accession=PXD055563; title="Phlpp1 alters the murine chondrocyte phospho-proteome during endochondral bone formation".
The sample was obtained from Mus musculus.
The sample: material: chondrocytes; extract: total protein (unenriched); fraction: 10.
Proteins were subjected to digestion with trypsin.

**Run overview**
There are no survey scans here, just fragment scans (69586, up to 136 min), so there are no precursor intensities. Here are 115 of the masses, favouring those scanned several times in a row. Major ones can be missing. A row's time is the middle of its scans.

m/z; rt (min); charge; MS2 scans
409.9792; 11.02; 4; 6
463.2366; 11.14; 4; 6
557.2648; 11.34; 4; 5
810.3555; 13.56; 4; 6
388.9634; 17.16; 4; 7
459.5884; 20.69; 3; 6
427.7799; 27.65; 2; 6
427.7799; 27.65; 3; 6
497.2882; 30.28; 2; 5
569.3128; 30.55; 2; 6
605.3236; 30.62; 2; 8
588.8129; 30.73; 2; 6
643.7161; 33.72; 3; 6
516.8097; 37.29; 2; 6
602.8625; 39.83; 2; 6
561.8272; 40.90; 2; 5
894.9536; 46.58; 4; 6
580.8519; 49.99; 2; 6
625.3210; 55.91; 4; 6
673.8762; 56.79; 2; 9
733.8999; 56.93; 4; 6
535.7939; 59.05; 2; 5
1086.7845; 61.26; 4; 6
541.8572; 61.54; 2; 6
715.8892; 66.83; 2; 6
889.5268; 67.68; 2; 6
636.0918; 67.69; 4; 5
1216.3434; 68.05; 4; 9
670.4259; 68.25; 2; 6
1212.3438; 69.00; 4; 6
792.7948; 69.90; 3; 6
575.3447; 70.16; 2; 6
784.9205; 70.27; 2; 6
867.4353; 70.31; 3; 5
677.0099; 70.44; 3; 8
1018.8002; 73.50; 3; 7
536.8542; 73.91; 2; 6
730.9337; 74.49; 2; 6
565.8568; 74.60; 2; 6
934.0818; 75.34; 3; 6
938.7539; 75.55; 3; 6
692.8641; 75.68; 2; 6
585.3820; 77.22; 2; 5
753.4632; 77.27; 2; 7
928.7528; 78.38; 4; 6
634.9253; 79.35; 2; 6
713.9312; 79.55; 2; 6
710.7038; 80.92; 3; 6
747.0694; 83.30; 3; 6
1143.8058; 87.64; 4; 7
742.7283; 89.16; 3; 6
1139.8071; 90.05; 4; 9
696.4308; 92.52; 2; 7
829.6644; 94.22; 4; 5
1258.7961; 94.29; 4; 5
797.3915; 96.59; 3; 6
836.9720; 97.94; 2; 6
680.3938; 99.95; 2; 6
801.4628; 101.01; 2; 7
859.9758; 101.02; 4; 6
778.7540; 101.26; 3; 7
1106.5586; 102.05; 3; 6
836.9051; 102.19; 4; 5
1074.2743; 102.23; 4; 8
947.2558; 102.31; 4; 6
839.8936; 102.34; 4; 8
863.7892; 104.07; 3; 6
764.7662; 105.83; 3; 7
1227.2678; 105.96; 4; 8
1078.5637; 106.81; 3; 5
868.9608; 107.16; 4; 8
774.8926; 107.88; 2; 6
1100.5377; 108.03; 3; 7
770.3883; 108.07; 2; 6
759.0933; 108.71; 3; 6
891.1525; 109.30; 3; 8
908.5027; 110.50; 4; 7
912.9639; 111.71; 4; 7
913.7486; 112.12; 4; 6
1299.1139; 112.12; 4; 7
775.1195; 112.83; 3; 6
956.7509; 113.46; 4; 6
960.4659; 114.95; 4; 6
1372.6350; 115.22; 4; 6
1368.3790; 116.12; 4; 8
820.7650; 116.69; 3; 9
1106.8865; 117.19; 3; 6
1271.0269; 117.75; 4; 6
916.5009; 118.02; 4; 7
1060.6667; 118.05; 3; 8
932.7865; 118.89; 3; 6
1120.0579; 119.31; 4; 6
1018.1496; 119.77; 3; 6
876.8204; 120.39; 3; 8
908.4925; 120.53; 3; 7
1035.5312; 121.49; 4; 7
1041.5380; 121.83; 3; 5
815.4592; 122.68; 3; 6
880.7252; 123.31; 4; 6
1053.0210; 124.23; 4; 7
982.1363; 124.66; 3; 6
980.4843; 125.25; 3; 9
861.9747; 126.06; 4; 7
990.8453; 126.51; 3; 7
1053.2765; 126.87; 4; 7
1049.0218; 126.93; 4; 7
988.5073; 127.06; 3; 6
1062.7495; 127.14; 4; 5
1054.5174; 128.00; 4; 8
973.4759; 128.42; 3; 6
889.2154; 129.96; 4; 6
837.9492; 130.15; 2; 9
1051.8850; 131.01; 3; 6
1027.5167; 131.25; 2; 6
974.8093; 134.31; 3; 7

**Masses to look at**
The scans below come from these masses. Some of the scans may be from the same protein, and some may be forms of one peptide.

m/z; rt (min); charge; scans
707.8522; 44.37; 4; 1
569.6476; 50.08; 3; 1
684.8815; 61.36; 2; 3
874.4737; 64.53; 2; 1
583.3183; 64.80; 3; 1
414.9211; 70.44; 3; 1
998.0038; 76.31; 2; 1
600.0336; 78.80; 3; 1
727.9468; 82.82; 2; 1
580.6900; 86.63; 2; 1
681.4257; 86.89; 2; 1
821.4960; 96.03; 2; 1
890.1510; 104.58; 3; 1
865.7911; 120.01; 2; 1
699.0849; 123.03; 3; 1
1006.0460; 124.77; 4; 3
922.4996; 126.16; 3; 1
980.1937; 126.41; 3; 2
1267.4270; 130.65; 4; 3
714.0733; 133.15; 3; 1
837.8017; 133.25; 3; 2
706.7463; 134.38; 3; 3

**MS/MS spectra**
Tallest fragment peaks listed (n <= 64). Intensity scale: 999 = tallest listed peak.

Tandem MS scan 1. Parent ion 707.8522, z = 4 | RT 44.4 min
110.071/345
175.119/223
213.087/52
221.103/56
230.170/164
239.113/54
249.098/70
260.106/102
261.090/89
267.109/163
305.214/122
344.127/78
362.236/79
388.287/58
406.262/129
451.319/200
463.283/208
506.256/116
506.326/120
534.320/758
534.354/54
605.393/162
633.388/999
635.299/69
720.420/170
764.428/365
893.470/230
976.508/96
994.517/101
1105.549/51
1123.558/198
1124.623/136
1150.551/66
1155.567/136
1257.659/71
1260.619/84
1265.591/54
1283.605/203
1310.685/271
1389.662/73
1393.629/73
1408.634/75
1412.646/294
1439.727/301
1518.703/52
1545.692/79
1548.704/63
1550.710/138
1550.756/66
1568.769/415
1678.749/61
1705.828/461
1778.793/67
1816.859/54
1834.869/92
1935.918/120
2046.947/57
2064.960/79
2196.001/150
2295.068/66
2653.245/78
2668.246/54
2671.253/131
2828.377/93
Best match: [TMTpro]-GTAVMETEHEEGEGK[TMTpro]ETTER
Probability: 0.99
Runners-up: none
Protein: Piezo-type mechanosensitive ion channel component 1 (Piezo1, E2JF22)
What each peak is: b4 633.388, b3 534.320, y12 1705.828, y11 1568.769, b5 764.428, immonium H 110.071, y10 1439.727, y9 1310.685, b6 893.470, y1 175.119, b2 463.283, b8 1123.558, int(GK[TMTpro]ET) 720.420, int(EH) 267.109, a4 605.393, y16 2196.001, y7 1124.623, whole tag 305.214, y14 1935.918, a3 506.326, y4 506.256, b7 994.517, b7-H2O 976.508, precursor 2828.377, y13 1834.869, int(ME) 261.090, b9 1260.619, b1 362.236, y15 2064.960, b10 1389.662, int(EH-H2O) 249.098, y5 635.299, y11-H2O 1550.756, y17 2295.068, y15-H2O 2046.947, int(EH-CO) 239.113, y13-H2O 1816.859, b11 1518.703, b8-H2O 1105.549

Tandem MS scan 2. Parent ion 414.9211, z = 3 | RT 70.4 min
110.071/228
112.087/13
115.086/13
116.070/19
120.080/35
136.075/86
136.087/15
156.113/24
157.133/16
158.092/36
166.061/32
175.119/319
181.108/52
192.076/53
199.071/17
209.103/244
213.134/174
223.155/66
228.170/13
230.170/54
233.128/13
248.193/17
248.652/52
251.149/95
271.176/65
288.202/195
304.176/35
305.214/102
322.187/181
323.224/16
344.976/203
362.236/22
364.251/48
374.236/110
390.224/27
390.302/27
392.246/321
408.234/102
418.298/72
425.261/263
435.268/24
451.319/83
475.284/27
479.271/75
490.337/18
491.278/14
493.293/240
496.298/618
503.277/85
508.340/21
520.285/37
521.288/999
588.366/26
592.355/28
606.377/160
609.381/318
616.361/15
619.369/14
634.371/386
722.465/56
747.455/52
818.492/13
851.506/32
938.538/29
Best match: [TMTpro]-SELLAHLR
Probability: 0.99
Runners-up: none
Protein: Collagen alpha-3(VI) chain (Col6a3, E9PWQ3)
What each peak is: b2 521.288, y4 496.298, b3 634.371, b1 392.246, y1 175.119, y5 609.381, y3 425.261, int(AH) 209.103, a2 493.293, immonium H 110.071, y2 288.202, int(LAH) 322.187, y3^2+ 213.134, a3 606.377, y3-NH3 408.234, whole tag 305.214, int(HL) 251.149, b2-H2O 503.277, y4-NH3 479.271, int(HL-CO) 223.155, y2-NH3 271.176, y6 722.465, b4 747.455, y4^2+ 248.652, int(AH-CO) 181.108, a1 364.251, y1-NH3 158.092, y7 851.506, y5-NH3 592.355, int(LLAH) 435.268, b3-H2O 616.361, b5 818.492, immonium R-NH3 112.087

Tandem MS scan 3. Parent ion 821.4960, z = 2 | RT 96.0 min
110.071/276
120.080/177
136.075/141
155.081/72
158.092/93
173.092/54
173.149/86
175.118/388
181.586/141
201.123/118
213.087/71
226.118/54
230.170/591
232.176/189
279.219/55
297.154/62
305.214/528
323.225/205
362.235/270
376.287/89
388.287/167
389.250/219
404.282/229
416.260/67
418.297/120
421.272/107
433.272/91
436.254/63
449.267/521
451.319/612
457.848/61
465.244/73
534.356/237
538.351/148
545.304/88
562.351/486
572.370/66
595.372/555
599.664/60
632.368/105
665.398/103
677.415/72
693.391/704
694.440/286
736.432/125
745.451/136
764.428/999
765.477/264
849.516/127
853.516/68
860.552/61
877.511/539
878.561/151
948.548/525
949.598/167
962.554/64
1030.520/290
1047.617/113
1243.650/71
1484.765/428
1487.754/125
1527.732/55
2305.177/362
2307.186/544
Best match: [TMTpro]-GSIMALAVGSK[TMTpro]
Probability: 0.99
Runners-up: none
Protein: Collagen alpha-3(VI) chain (Col6a3, E9PWQ3)
What each peak is: b5 764.428, b4 693.391, y1 451.319, y3 595.372, b6 877.511, whole tag 305.214, b7 948.548, b2 449.267, b3 562.351, y4 694.440, b1 362.235, y5 765.477, a3 534.356, y7 949.598, y6 878.561, y2 538.351, a6 849.516, a5 736.432, int(SI) 201.123, b8 1047.617, a2 421.272, y10-NH3^2+ 632.368, a4 665.398, y4-NH3 677.415, y6-H2O 860.552

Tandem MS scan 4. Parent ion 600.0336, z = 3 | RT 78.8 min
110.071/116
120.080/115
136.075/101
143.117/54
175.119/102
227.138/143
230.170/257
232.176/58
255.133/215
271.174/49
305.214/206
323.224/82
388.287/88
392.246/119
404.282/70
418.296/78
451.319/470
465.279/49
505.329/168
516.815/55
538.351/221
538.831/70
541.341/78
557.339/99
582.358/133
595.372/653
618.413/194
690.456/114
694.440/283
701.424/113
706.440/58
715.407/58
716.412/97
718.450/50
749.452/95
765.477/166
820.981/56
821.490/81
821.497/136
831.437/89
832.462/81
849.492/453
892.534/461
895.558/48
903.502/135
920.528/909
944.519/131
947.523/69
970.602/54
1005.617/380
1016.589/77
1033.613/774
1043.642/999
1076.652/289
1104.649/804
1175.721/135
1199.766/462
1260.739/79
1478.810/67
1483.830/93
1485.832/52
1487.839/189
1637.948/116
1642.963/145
Relative to scan 3, this peptide measures about 156.10 Da heavier. Recurring here: scan 3's y1, y2, y3, y4 and y5. Moved by the same mass: scan 3's b3 to 718.450 (b4 here), b4 to 849.492 (b5 here), b5 to 920.528 (b6 here), b6 to 1033.613 (b7 here), b7 to 1104.649 (b8 here).
Best match: [TMTpro]-RGSIMALAVGSK[TMTpro]
Probability: 0.99
Runners-up: none
Protein: Collagen alpha-3(VI) chain (Col6a3, E9PWQ3)
What each peak is: b6 920.528, b8 1104.649, b7 1033.613, y3 595.372, y1 451.319, a6 892.534, b5 849.492, a7 1005.617, a8 1076.652, y4 694.440, y2 538.351, whole tag 305.214, y5 765.477, a5 821.497, y9-H2O 1175.721, b6-NH3 903.502, a4 690.456, b4-NH3 701.424, b5-NH3 832.462, b10 1260.739, b7-NH3 1016.589, b4 718.450

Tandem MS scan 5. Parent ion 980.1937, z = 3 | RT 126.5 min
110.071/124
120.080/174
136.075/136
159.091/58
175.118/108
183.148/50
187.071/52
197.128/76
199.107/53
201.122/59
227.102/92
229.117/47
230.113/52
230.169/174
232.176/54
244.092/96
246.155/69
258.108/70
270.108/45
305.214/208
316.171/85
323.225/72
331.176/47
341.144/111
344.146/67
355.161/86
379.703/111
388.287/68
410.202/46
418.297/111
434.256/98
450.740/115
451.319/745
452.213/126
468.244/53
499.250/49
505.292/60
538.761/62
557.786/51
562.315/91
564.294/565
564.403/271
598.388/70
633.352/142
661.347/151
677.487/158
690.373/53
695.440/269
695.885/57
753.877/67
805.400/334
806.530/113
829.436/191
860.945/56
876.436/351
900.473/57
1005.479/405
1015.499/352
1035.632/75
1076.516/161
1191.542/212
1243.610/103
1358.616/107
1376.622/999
Best match: [TMTpro]-EAGAGDAEADQGIAMLVTQELLK[TMTpro]
Probability: 0.99
Runners-up: none
Protein: R3H and coiled-coil domain-containing protein 1 (R3hcc1, Q8BSI6)
What each peak is: b12 1376.622, y1 451.319, b8 1005.479, b7 876.436, b6 805.400, y2 564.403, b10 1191.542, whole tag 305.214, b9 1076.516, y3 677.487, b4 633.352, y4 806.530, b12-H2O 1358.616, b1 434.256, int(DQ) 244.092, b3 562.315, y6 1035.632, int(QE) 258.108, b2 505.292, int(VT) 201.122, b5 690.373, int(DA) 187.071, int(TQ) 230.113

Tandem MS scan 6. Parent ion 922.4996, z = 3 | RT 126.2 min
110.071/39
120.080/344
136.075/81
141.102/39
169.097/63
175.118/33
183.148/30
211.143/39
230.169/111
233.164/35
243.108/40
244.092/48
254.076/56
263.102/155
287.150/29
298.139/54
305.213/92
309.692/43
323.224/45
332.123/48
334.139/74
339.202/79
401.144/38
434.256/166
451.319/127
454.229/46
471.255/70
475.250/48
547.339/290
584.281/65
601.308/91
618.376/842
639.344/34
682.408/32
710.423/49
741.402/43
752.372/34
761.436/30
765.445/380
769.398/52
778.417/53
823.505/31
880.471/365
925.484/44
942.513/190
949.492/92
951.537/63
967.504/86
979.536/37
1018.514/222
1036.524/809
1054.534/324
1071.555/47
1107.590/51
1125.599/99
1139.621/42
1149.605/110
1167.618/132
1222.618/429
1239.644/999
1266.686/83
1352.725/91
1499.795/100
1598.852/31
Best match: [TMTpro]-EIAFDSSLVFIPAEFRPAPLQN
Probability: 0.99
Runners-up: none
Protein: Collagen alpha-3(VI) chain (Col6a3, E9PWQ3)
What each peak is: y11 1239.644, b3 618.376, b7-H2O 1036.524, y11-NH3 1222.618, b4 765.445, b5 880.471, immonium F 120.080, b7 1054.534, b2 547.339, y8 942.513, b1 434.256, int(FD) 263.102, b8 1167.618, b8-H2O 1149.605, y13 1499.795, whole tag 305.213, b6-H2O 949.492, int(PAEFR) 601.308, y12 1352.725, b6 967.504, b9 1266.686, int(PLQ) 339.202, int(AFD) 334.139, y4 471.255, int(PA) 169.097, int(PAE) 298.139, y7-NH3 778.417, y2-NH3 244.092, y9 1071.555, y4-NH3 454.229, y8-NH3 925.484, y13-H2O^2+ 741.402, a8 1139.621, y2-H2O 243.108, int(PA-CO) 141.102, int(IP) 211.143, y6 639.344, y14 1598.852, int(IP-CO) 183.148

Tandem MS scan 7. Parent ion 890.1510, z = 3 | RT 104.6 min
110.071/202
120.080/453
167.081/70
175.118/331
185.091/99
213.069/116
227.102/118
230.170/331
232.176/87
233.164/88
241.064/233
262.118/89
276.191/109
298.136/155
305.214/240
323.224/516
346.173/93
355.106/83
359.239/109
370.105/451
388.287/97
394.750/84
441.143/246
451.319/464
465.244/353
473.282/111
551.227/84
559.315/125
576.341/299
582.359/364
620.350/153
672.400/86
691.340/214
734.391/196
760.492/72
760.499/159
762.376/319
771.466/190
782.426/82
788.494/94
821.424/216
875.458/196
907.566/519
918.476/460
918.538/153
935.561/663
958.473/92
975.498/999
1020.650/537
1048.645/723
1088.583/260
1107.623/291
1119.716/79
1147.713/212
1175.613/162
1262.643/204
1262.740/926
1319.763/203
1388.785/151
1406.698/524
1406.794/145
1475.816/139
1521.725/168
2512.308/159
Best match: [TMTpro]-RDIVFLVDGSSSLGPSNFNAIR
Probability: 0.99
Runners-up: none
Protein: Collagen alpha-3(VI) chain (Col6a3, E9PWQ3)
What each peak is: y9 975.498, b8 1262.740, b6 1048.645, b5 935.561, a6 1020.650, y14 1406.698, a5 907.566, y8 918.476, immonium F 120.080, y1 175.118, b2 576.341, y10 1088.583, whole tag 305.214, y7 821.424, b7 1147.713, y12 1262.643, b9 1319.763, y6 734.391, b4-NH3 771.466, y15 1521.725, y11 1175.613, a4 760.499, y5 620.350, b5-NH3 918.538, b10-H2O 1388.785, b10 1406.794, b11-H2O 1475.816, b2-NH3 559.315, y4 473.282, y3 359.239, int(PS) 185.091, b4 788.494, y9-NH3 958.473, int(NF) 262.118, b3-NH3 672.400, b4^2+ 394.750, a7 1119.716, int(PS-H2O) 167.081

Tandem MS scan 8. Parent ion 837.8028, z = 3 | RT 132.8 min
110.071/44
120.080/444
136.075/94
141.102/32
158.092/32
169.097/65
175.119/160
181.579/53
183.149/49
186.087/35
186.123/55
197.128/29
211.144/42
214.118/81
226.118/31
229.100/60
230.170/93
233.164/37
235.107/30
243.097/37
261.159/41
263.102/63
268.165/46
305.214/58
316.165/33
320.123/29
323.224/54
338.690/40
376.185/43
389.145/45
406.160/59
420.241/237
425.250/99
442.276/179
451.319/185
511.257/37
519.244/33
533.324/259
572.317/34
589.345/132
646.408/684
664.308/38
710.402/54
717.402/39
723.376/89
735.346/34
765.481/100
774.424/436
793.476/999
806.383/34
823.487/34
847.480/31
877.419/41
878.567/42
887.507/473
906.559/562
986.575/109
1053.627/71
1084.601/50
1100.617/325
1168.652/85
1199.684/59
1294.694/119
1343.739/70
Best match: [TMTpro]-DILFLFDGSVNVLGQFPAVR
Probability: 0.99
Runners-up: none
Protein: Collagen alpha-3(VI) chain (Col6a3, E9PWQ3)
What each peak is: b4 793.476, b3 646.408, b5 906.559, y8 887.507, immonium F 120.080, y7 774.424, y10 1100.617, b2 533.324, b1 420.241, y4 442.276, y1 175.119, y5 589.345, b9-H2O 1294.694, y9 986.575, a4 765.481, y4-NH3 425.250, b7 1168.652, int(VN) 214.118, b6 1053.627, y13 1343.739, int(PA) 169.097, int(FD) 263.102, y11 1199.684, whole tag 305.214, int(VN-CO) 186.123, int(PAV) 268.165, int(LFD) 376.185, a5 878.567, int(LF) 261.159, y6 717.402, int(LF-CO) 233.164, int(GQ) 186.087, y5-NH3 572.317, int(FPA) 316.165, int(PA-CO) 141.102, y1-NH3 158.092, int(FD-CO) 235.107, int(FDG) 320.123

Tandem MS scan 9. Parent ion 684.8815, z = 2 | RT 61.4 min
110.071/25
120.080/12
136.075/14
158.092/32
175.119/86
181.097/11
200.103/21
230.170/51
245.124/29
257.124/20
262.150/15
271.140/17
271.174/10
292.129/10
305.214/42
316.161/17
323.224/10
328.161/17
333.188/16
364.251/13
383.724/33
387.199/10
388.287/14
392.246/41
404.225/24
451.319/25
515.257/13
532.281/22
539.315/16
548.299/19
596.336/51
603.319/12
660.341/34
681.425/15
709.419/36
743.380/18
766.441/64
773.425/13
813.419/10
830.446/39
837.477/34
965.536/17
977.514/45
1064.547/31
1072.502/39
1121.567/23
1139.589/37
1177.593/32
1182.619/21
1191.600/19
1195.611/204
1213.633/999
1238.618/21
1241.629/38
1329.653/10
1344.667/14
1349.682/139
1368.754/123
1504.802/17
Best match: [TMTpro]-SFGLGAQAASR
Probability: 0.99
Runners-up: none
Protein: Collagen alpha-3(VI) chain (Col6a3, E9PWQ3)
What each peak is: precursor 1368.754, y1 175.119, b5 766.441, b3 596.336, y10 977.514, whole tag 305.214, b1 392.246, y9 830.446, b4 709.419, y7 660.341, b6 837.477, y1-NH3 158.092, y2-NH3 245.124, y4 404.225, y5 532.281, int(GAQ) 257.124, b7 965.536, int(GAQA) 328.161, int(AQA) 271.140, y3-NH3 316.161, b2 539.315, y3 333.188, a4 681.425, y2 262.150, a1 364.251, y5-NH3 515.257, y8 773.425, y6 603.319, immonium F 120.080, y4-NH3 387.199, y9-NH3 813.419

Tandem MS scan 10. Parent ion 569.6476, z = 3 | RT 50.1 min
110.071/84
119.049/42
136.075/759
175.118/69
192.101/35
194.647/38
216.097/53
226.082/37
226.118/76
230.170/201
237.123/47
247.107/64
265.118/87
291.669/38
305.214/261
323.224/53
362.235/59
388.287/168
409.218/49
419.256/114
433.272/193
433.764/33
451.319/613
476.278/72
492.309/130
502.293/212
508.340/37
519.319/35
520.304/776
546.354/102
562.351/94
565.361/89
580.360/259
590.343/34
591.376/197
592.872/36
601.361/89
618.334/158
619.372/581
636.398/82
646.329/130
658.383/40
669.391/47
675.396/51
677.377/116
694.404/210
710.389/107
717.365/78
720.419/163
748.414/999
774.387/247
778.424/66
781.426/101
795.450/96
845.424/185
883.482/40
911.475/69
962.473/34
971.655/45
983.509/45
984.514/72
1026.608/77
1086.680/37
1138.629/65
Best match: [TMTpro]-GGTVEYTNEK[TMTpro] as its M+1 isotope
Probability: 0.99
Runners-up: none
Protein: Piezo-type mechanosensitive ion channel component 1 (Piezo1, E2JF22)
What each peak is: b5 748.414, b3 520.304, immonium Y 136.075, y1 451.319, b4 619.372, whole tag 305.214, y2 580.360, b3-H2O 502.293, y3 694.404, a4 591.376, a5 720.419, a3 492.309, y3-NH3 677.377, b2 419.256, y4 795.450, y2-H2O 562.351, b4-H2O 601.361, int(YT) 265.118, b6 911.475, y4-NH3 778.424, int(YT-H2O) 247.107, b1 362.235, int(TN) 216.097, int(YT-CO) 237.123, a6 883.482

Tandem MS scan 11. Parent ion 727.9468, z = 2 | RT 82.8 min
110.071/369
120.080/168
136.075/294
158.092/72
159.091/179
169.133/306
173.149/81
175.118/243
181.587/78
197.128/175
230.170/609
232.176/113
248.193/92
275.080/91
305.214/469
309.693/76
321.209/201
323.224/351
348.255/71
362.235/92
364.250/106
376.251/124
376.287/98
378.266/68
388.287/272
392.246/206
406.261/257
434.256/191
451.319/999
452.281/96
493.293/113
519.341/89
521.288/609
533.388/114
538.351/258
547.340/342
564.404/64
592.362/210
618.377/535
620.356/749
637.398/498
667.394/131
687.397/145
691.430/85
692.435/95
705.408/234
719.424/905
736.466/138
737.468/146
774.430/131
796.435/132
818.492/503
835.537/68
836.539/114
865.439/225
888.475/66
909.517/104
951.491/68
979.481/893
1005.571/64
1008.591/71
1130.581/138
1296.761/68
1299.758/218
Best match: [TMTpro]-SEVVVWK[TMTpro]
Probability: 0.99
Runners-up: none
Protein: Sulfhydryl oxidase 2 (Qsox2, Q3TMX7)
What each peak is: y1 451.319, b4 719.424, b3 620.356, b2 521.288, b5 818.492, y2 637.398, whole tag 305.214, a3 592.362, b1 392.246, immonium W 159.091, y3 736.466, a2 493.293, a1 364.250, a4 691.430, y4 835.537

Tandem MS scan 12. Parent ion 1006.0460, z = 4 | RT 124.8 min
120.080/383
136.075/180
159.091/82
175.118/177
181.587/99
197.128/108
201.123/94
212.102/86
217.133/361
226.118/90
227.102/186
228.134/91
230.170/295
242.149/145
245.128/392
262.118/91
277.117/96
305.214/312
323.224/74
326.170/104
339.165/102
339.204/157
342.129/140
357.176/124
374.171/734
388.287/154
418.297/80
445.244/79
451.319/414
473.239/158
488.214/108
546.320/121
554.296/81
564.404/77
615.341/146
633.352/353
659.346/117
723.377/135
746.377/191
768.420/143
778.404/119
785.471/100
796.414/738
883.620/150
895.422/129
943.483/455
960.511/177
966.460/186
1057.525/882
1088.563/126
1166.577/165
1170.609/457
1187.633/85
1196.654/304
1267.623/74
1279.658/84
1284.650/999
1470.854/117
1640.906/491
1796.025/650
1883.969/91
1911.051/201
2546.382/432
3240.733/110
Best match: [TMTpro]-PGSSYFNLNPFEVLQIDPEVTDEEIK[TMTpro]K[TMTpro]
Probability: 0.99
Runners-up: none
Protein: DnaJ homolog subfamily C member 8 (Dnajc8, Q6NZB0)
What each peak is: b9 1284.650, b7 1057.525, b5 796.414, int(PFE) 374.171, y10 1796.025, b8 1170.609, b6 943.483, y1 451.319, int(PF) 245.128, immonium F 120.080, int(PF-CO) 217.133, b4 633.352, whole tag 305.214, y11 1911.051, int(PE) 227.102, immonium Y 136.075, int(PFEV) 473.239, y2 883.620, b4-H2O 615.341, int(LQ) 242.149, a5 768.420, int(DPE) 342.129, int(QID) 357.176, b3 546.320, b5-H2O 778.404, y7 1470.854, int(NPFE) 488.214, int(IDP) 326.170, y8^2+ 785.471, int(FE) 277.117, int(VT) 201.123, int(FN) 262.118, int(NL) 228.134, int(NP) 212.102, b9-NH3 1267.623

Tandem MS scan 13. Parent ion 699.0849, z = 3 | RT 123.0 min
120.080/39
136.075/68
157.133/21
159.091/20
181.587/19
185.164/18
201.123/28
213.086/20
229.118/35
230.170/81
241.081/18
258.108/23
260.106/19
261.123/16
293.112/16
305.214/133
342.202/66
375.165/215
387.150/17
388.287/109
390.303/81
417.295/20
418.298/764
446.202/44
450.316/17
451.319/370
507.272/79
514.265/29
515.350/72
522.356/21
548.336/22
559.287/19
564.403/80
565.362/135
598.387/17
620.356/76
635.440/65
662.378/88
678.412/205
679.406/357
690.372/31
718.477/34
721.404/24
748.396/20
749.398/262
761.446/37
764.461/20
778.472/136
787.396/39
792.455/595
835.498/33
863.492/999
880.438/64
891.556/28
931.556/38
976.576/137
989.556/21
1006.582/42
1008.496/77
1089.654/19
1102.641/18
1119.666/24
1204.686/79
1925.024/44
Best match: [TMTpro]-IPYNAILDLVNNK[TMTpro]
Probability: 0.99
Runners-up: none
Protein: Sulfhydryl oxidase 2 (Qsox2, Q3TMX7)
What each peak is: b5 863.492, b1 418.298, b4 792.455, y1 451.319, y3 679.406, int(PYN) 375.165, b3 678.412, b6 976.576, y4 778.472, y2 565.362, whole tag 305.214, y3-NH3 662.378, a1 390.303, b8 1204.686, b2 515.350, immonium Y 136.075, int(ILD) 342.202, int(PYNA) 446.202, y6 1006.582, y4-NH3 761.446, int(LD) 229.118, a5 835.498, y5 891.556, int(LD-CO) 201.123, y7 1119.666, y2-NH3 548.336, y6-NH3 989.556, a4 764.461, int(PYNAI) 559.287, b7 1089.654, y7-NH3 1102.641, int(PY) 261.123

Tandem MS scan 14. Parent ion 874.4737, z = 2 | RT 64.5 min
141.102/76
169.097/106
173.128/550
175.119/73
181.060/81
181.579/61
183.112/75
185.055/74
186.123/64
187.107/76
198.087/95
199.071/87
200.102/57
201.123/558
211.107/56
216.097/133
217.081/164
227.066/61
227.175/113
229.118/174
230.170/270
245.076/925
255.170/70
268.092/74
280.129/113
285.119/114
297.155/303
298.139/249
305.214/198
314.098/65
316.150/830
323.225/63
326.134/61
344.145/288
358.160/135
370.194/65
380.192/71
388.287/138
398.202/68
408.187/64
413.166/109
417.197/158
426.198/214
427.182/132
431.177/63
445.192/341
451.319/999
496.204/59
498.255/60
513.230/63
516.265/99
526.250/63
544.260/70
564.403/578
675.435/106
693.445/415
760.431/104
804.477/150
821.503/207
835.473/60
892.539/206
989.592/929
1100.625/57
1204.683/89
Best match: SLDEVSQPAQELK[TMTpro]
Probability: 0.99
Runners-up: none
Protein: Collagen alpha-3(VI) chain (Col6a3, E9PWQ3)
What each peak is: y1 451.319, y6 989.592, int(DE) 245.076, b3 316.150, y2 564.403, b2 201.123, a2 173.128, y3 693.445, b4 445.192, int(QPA) 297.155, int(DEV) 344.145, b3-H2O 298.139, int(PAQE) 426.198, y4 821.503, y5 892.539, whole tag 305.214, int(LD) 229.118, int(DE-CO) 217.081, a4 417.197, y4-NH3 804.477, int(LDE) 358.160, int(SQ) 216.097, b4-H2O 427.182, int(PA) 169.097, y3-H2O 675.435, a5 516.265, int(SQ-H2O) 198.087, y8 1204.683, int(PA-CO) 141.102, int(VS) 187.107, b2-H2O 183.112, b5 544.260, int(DEVS) 431.177, b5-H2O 526.250, int(DEV-H2O) 326.134, int(DE-H2O) 227.066, int(AQ) 200.102, y7-NH3 1100.625

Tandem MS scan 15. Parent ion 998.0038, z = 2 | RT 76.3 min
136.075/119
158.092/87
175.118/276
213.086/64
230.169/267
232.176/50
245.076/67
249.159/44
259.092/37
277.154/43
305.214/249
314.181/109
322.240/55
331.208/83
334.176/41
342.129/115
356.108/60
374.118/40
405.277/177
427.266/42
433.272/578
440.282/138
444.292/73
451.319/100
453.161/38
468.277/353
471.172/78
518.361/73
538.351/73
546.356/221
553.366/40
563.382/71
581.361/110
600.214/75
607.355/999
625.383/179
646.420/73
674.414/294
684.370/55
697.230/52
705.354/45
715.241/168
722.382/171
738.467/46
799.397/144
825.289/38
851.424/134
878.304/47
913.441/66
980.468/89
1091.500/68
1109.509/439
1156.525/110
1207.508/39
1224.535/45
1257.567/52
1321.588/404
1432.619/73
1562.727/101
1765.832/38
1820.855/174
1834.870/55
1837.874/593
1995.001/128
Best match: [TMTpro]-QLQPDEEEDYLGVR
Probability: 0.99
Runners-up: none
Protein: Piezo-type mechanosensitive ion channel component 1 (Piezo1, E2JF22)
What each peak is: y5 607.355, b1 433.272, y9 1109.509, y11 1321.588, b3 674.414, y1 175.118, whole tag 305.214, b2 546.356, a1 405.277, y6 722.382, int(PDEEED) 715.241, y7 851.424, precursor 1995.001, immonium Y 136.075, int(PDE) 342.129, y3-NH3 314.181, y13 1562.727, y8 980.468, y1-NH3 158.092, y3 331.208, int(PDEE) 471.172, int(PDEEE) 600.214, y4 444.292, a3 646.420, y12-NH3 1432.619, a2 518.361, y9-H2O 1091.500, int(DE) 245.076, int(PD) 213.086, int(DEE-H2O) 356.108, y10 1224.535, y6-NH3 705.354, int(YL-CO) 249.159, int(YL) 277.154, y4-NH3 427.266, int(YLG) 334.176, int(DEE) 374.118, y10-NH3 1207.508, int(EE) 259.092

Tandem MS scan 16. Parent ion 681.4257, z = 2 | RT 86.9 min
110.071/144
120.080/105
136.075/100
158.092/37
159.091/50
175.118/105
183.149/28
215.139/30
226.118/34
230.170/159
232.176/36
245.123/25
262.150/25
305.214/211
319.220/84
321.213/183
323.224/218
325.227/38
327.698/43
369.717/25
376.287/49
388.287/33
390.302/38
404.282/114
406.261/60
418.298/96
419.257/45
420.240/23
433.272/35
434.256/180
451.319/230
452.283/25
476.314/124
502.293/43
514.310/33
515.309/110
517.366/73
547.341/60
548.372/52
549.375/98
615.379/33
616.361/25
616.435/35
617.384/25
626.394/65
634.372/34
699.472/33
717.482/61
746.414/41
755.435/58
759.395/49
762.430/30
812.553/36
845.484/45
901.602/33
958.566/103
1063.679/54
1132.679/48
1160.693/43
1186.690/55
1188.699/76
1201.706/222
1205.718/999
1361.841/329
Best match: [TMTpro]-VLVTLAAQSR
Probability: 0.90
Runners-up: none
Protein: FAST kinase domain-containing protein 4 (Tbrg4, Q91YM4)
What each peak is: precursor 1361.841, whole tag 305.214, b1 404.282, y1 175.118, y9 958.566, b2 517.366, b4 717.482, a1 376.287, y8 845.484, y7 746.414, y1-NH3 158.092, b5-H2O 812.553, b3 616.435, b6 901.602, b4-H2O 699.472, y2-NH3 245.123, y2 262.150

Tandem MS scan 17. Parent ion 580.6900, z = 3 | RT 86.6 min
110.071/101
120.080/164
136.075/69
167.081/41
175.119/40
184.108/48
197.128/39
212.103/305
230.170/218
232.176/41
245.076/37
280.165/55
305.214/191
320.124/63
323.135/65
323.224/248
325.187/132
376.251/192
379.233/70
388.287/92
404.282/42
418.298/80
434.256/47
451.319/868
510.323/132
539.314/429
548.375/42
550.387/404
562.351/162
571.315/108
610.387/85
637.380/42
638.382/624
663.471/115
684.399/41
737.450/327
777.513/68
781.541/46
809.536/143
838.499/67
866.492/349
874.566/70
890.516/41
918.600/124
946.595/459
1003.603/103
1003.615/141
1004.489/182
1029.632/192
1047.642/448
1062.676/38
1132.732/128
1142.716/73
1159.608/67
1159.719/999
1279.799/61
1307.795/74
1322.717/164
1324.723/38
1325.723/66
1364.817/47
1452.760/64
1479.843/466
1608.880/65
Best match: [TMTpro]-AYVVEPNLVK[TMTpro]
Probability: 0.99
Runners-up: none
Protein: GPI-N-acetylgalactosamine transferase PGAP4 (Pgap4, Q91YV9)
What each peak is: y1 451.319, b3 638.382, b2 539.314, y2 550.387, b5 866.492, b4 737.450, b1 376.251, whole tag 305.214, y6 1003.615, int(PNL) 325.187, y3 663.471, a3 610.387, y5 874.566, immonium Y 136.075, y4 777.513, a5 838.499, y9 1364.817

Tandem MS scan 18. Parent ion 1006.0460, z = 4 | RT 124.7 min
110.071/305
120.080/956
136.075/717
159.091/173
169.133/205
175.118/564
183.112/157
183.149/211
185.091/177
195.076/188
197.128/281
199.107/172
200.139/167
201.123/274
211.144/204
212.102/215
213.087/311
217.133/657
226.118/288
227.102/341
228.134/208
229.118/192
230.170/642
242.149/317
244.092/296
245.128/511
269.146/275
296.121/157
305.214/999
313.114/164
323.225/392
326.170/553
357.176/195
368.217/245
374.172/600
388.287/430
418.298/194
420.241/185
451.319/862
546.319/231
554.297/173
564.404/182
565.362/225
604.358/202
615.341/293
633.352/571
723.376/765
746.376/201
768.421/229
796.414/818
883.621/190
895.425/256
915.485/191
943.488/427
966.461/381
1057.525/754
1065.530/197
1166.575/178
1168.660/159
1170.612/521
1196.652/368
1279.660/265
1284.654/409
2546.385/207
The same precursor as scan 12 and at about the same time. The peaks in common include scan 12's b4, b5, b6, b7, b8, b9, y1 and y2.
Best match: [TMTpro]-PGSSYFNLNPFEVLQIDPEVTDEEIK[TMTpro]K[TMTpro]
Probability: 0.90
Runners-up: none
Protein: DnaJ homolog subfamily C member 8 (Dnajc8, Q6NZB0)
What each peak is: whole tag 305.214, immonium F 120.080, y1 451.319, b5 796.414, b7 1057.525, immonium Y 136.075, int(PFE) 374.172, b4 633.352, int(IDP) 326.170, b8 1170.612, b6 943.488, b9 1284.654, b4-H2O 615.341, b3 546.319, a5 768.421, int(QID) 357.176, a6 915.485, y2 883.621

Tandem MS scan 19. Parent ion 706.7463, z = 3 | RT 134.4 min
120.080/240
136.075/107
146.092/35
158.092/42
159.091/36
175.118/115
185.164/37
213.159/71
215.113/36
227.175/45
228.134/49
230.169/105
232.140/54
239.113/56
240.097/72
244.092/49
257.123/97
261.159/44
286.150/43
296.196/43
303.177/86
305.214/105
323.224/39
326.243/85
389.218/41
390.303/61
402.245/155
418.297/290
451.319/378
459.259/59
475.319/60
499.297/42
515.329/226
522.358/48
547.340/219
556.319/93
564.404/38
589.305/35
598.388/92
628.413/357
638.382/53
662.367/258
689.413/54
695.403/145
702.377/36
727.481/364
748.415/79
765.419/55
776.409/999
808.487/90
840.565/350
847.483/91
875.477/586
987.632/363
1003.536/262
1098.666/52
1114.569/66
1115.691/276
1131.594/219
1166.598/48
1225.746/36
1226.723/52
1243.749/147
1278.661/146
Best match: [TMTpro]-IEDNVQQFLVLLVAGR
Probability: 0.99
Runners-up: none
Protein: Collagen alpha-3(VI) chain (Col6a3, E9PWQ3)
What each peak is: b4 776.409, b5 875.477, y7 727.481, y9 987.632, y6 628.413, y8 840.565, b1 418.297, y10 1115.691, b6 1003.536, b3 662.367, immonium F 120.080, y5 515.329, b7 1131.594, b2 547.340, y4 402.245, y11 1243.749, b8 1278.661, y1 175.118, whole tag 305.214, int(QQ) 257.123, a5 847.483, y3 303.177, int(LVL) 326.243, a4 748.415, int(LV) 213.159, b7-NH3 1114.569, a1 390.303, y2 232.140, y10-NH3 1098.666, y11-NH3 1226.723, int(VQ) 228.134, int(LL) 227.175, int(FL) 261.159, y3-NH3 286.150, y1-NH3 158.092, int(QFL) 389.218, int(LV-CO) 185.164, y2-NH3 215.113

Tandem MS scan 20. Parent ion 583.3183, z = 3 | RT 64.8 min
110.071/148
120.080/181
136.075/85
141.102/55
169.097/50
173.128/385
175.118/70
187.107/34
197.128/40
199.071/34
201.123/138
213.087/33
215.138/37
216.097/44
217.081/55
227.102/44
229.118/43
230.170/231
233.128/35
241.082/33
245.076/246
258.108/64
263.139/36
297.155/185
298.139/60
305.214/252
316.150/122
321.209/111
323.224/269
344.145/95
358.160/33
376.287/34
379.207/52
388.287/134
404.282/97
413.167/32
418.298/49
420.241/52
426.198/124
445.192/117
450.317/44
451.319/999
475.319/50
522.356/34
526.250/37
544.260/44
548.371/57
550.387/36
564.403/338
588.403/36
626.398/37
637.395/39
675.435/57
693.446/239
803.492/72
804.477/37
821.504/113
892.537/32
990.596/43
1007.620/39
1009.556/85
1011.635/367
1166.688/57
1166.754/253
Same neutral mass as scan 14, at another charge and at about the same time. Recurring here: scan 14's b3, b4, b5, y1, y2, y3, y4 and y5.
Best match: SLDEVSQPAQELK[TMTpro]
Probability: 0.99
Runners-up: none
Protein: Collagen alpha-3(VI) chain (Col6a3, E9PWQ3)
What each peak is: y1 451.319, a2 173.128, y2 564.403, whole tag 305.214, y3 693.446, int(QPA) 297.155, b2 201.123, int(PAQE) 426.198, b3 316.150, b4 445.192, y4 821.504, int(DEV) 344.145, y4-H2O 803.492, b3-H2O 298.139, y3-H2O 675.435, b5 544.260, y4-NH3 804.477, b5-H2O 526.250, int(LDE) 358.160, y5 892.537

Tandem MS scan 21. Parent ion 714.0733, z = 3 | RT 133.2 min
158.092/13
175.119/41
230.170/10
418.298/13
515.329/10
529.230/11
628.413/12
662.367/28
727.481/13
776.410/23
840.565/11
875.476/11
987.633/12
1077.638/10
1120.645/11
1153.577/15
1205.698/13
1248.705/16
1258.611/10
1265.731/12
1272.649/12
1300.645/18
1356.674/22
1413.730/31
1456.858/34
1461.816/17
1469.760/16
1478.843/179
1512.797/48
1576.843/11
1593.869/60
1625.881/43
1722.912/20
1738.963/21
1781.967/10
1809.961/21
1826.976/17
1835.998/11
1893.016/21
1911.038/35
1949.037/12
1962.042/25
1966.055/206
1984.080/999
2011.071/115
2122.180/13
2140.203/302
Best match: no peptide assigned

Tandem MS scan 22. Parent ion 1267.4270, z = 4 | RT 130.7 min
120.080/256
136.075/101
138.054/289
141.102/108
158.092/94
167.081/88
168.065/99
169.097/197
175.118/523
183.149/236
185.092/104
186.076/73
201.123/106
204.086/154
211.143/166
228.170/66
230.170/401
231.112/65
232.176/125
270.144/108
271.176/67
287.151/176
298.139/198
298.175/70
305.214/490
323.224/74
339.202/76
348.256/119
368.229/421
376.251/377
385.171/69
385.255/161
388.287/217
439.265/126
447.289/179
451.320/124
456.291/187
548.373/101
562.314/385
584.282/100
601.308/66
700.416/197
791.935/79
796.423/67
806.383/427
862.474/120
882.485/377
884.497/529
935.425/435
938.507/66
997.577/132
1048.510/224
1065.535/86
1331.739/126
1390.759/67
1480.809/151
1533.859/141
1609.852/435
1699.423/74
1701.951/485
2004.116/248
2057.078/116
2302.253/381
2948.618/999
Best match: [TMTpro]-AADEDELK[TMTpro]EIAFDSSLVFIPAEFRPAPLQNM[Oxidation]LPSLMAPLR
Probability: 0.90
Runners-up: none
Protein: Collagen alpha-3(VI) chain (Col6a3, E9PWQ3)
What each peak is: y8 884.497, y1 175.118, whole tag 305.214, b6 935.425, b9 1609.852, b5 806.383, y3-NH3 368.229, b3 562.314, b1 376.251, immonium F 120.080, y18-CH4SO 2004.116, int(IP-CO) 183.149, b7 1048.510, int(PAE) 298.139, int(PA) 169.097, y6 700.416, y4 456.291, b2 447.289, int(IP) 211.143, y3 385.255, b8 1480.809, y9 997.577, y4-NH3 439.265, a1 348.256, int(PA-CO) 141.102, int(SL) 201.123, int(PS) 185.092, y1-NH3 158.092, int(PS-H2O) 167.081, int(PLQ) 339.202, int(LPS) 298.175, b9-H2O^2+ 796.423, y2-NH3 271.176, int(PAEFR) 601.308

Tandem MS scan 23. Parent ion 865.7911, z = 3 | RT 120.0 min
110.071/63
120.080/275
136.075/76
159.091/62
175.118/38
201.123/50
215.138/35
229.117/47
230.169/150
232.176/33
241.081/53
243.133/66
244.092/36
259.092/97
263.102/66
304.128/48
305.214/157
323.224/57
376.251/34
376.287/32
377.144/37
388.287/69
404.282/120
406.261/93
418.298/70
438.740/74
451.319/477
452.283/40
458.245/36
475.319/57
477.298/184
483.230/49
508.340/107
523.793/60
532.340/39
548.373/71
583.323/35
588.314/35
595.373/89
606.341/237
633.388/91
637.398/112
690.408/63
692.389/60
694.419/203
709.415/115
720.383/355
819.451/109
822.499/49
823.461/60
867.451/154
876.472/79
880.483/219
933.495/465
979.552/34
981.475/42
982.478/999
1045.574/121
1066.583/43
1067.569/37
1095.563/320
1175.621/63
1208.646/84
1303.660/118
Best match: [TMTpro]-TAENFDLLSSFSVGEGWK[TMTpro]
Probability: 0.99
Runners-up: none
Protein: R3H and coiled-coil domain-containing protein 1 (R3hcc1, Q8BSI6)
What each peak is: b6 982.478, y1 451.319, b4 720.383, b7 1095.563, immonium F 120.080, b3 606.341, y5 880.483, y3 694.419, b2 477.298, whole tag 305.214, b5 867.451, y2 637.398, b1 406.261, b8 1208.646, int(FD) 263.102, immonium W 159.091, y4 823.461, a4 692.389, int(LS) 201.123, int(DL) 229.117, y7 1066.583, a7 1067.569, int(NFD) 377.144, int(EN) 244.092, y6 979.552
Likely also present: [TMTpro]-VAGTGEGGLEELVEELNSGK[TMTpro] (3+, m/z 866.14): b2 475.319, y2 508.340, b3 532.340, y3 595.373, b4 633.388, b5 690.408, y4 709.415, b6 819.451, y5 822.499, b7 876.472, b8 933.495, b10 1175.621

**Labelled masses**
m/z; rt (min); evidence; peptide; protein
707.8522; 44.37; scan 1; [TMTpro]-GTAVMETEHEEGEGK[TMTpro]ETTER; Piezo1
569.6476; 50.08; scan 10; [TMTpro]-GGTVEYTNEK[TMTpro] as its M+1 isotope; Piezo1
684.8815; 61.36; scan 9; [TMTpro]-SFGLGAQAASR; Col6a3
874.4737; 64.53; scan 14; SLDEVSQPAQELK[TMTpro]; Col6a3
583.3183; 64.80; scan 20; SLDEVSQPAQELK[TMTpro]; Col6a3
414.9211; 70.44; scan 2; [TMTpro]-SELLAHLR; Col6a3
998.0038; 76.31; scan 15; [TMTpro]-QLQPDEEEDYLGVR; Piezo1
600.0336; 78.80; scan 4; [TMTpro]-RGSIMALAVGSK[TMTpro]; Col6a3
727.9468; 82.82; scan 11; [TMTpro]-SEVVVWK[TMTpro]; Qsox2
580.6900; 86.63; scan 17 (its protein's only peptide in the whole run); [TMTpro]-AYVVEPNLVK[TMTpro]; Pgap4 (rests on one peptide)
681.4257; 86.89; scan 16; [TMTpro]-VLVTLAAQSR; Tbrg4
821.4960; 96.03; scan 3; [TMTpro]-GSIMALAVGSK[TMTpro]; Col6a3
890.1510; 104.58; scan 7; [TMTpro]-RDIVFLVDGSSSLGPSNFNAIR; Col6a3
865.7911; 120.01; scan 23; [TMTpro]-TAENFDLLSSFSVGEGWK[TMTpro]; R3hcc1
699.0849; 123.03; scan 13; [TMTpro]-IPYNAILDLVNNK[TMTpro]; Qsox2
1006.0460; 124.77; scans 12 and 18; [TMTpro]-PGSSYFNLNPFEVLQIDPEVTDEEIK[TMTpro]K[TMTpro]; Dnajc8
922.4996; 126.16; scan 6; [TMTpro]-EIAFDSSLVFIPAEFRPAPLQN; Col6a3
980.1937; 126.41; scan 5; [TMTpro]-EAGAGDAEADQGIAMLVTQELLK[TMTpro]; R3hcc1
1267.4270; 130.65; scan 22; [TMTpro]-AADEDELK[TMTpro]EIAFDSSLVFIPAEFRPAPLQNM[Oxidation]LPSLMAPLR; Col6a3
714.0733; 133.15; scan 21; unknown; -
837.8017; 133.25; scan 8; [TMTpro]-DILFLFDGSVNVLGQFPAVR; Col6a3
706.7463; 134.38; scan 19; [TMTpro]-IEDNVQQFLVLLVAGR; Col6a3

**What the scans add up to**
- Scans 1, 10 and 15: 3 peptides of Piezo-type mechanosensitive ion channel component 1 (Piezo1, E2JF22). These scans cover residues 1901-1920, 2330-2339 and 2389-2402 of its 2547 residues.
- Scans 2, 3, 4, 6, 7, 8, 9, 14, 19, 20 and 22: 10 peptides of Collagen alpha-3(VI) chain (Col6a3, E9PWQ3). These scans cover residues 375-385, 443-464, 560-624, 699-706, 836-855 and 935-950 of its 3284 residues.
- Scans 5 and 23: 2 peptides of R3H and coiled-coil domain-containing protein 1 (R3hcc1, Q8BSI6). These scans cover residues 55-72 and 173-195 of its 488 residues.
- Scans 11 and 13: 2 peptides of Sulfhydryl oxidase 2 (Qsox2, Q3TMX7). These scans cover residues 303-309 and 383-395 of its 692 residues.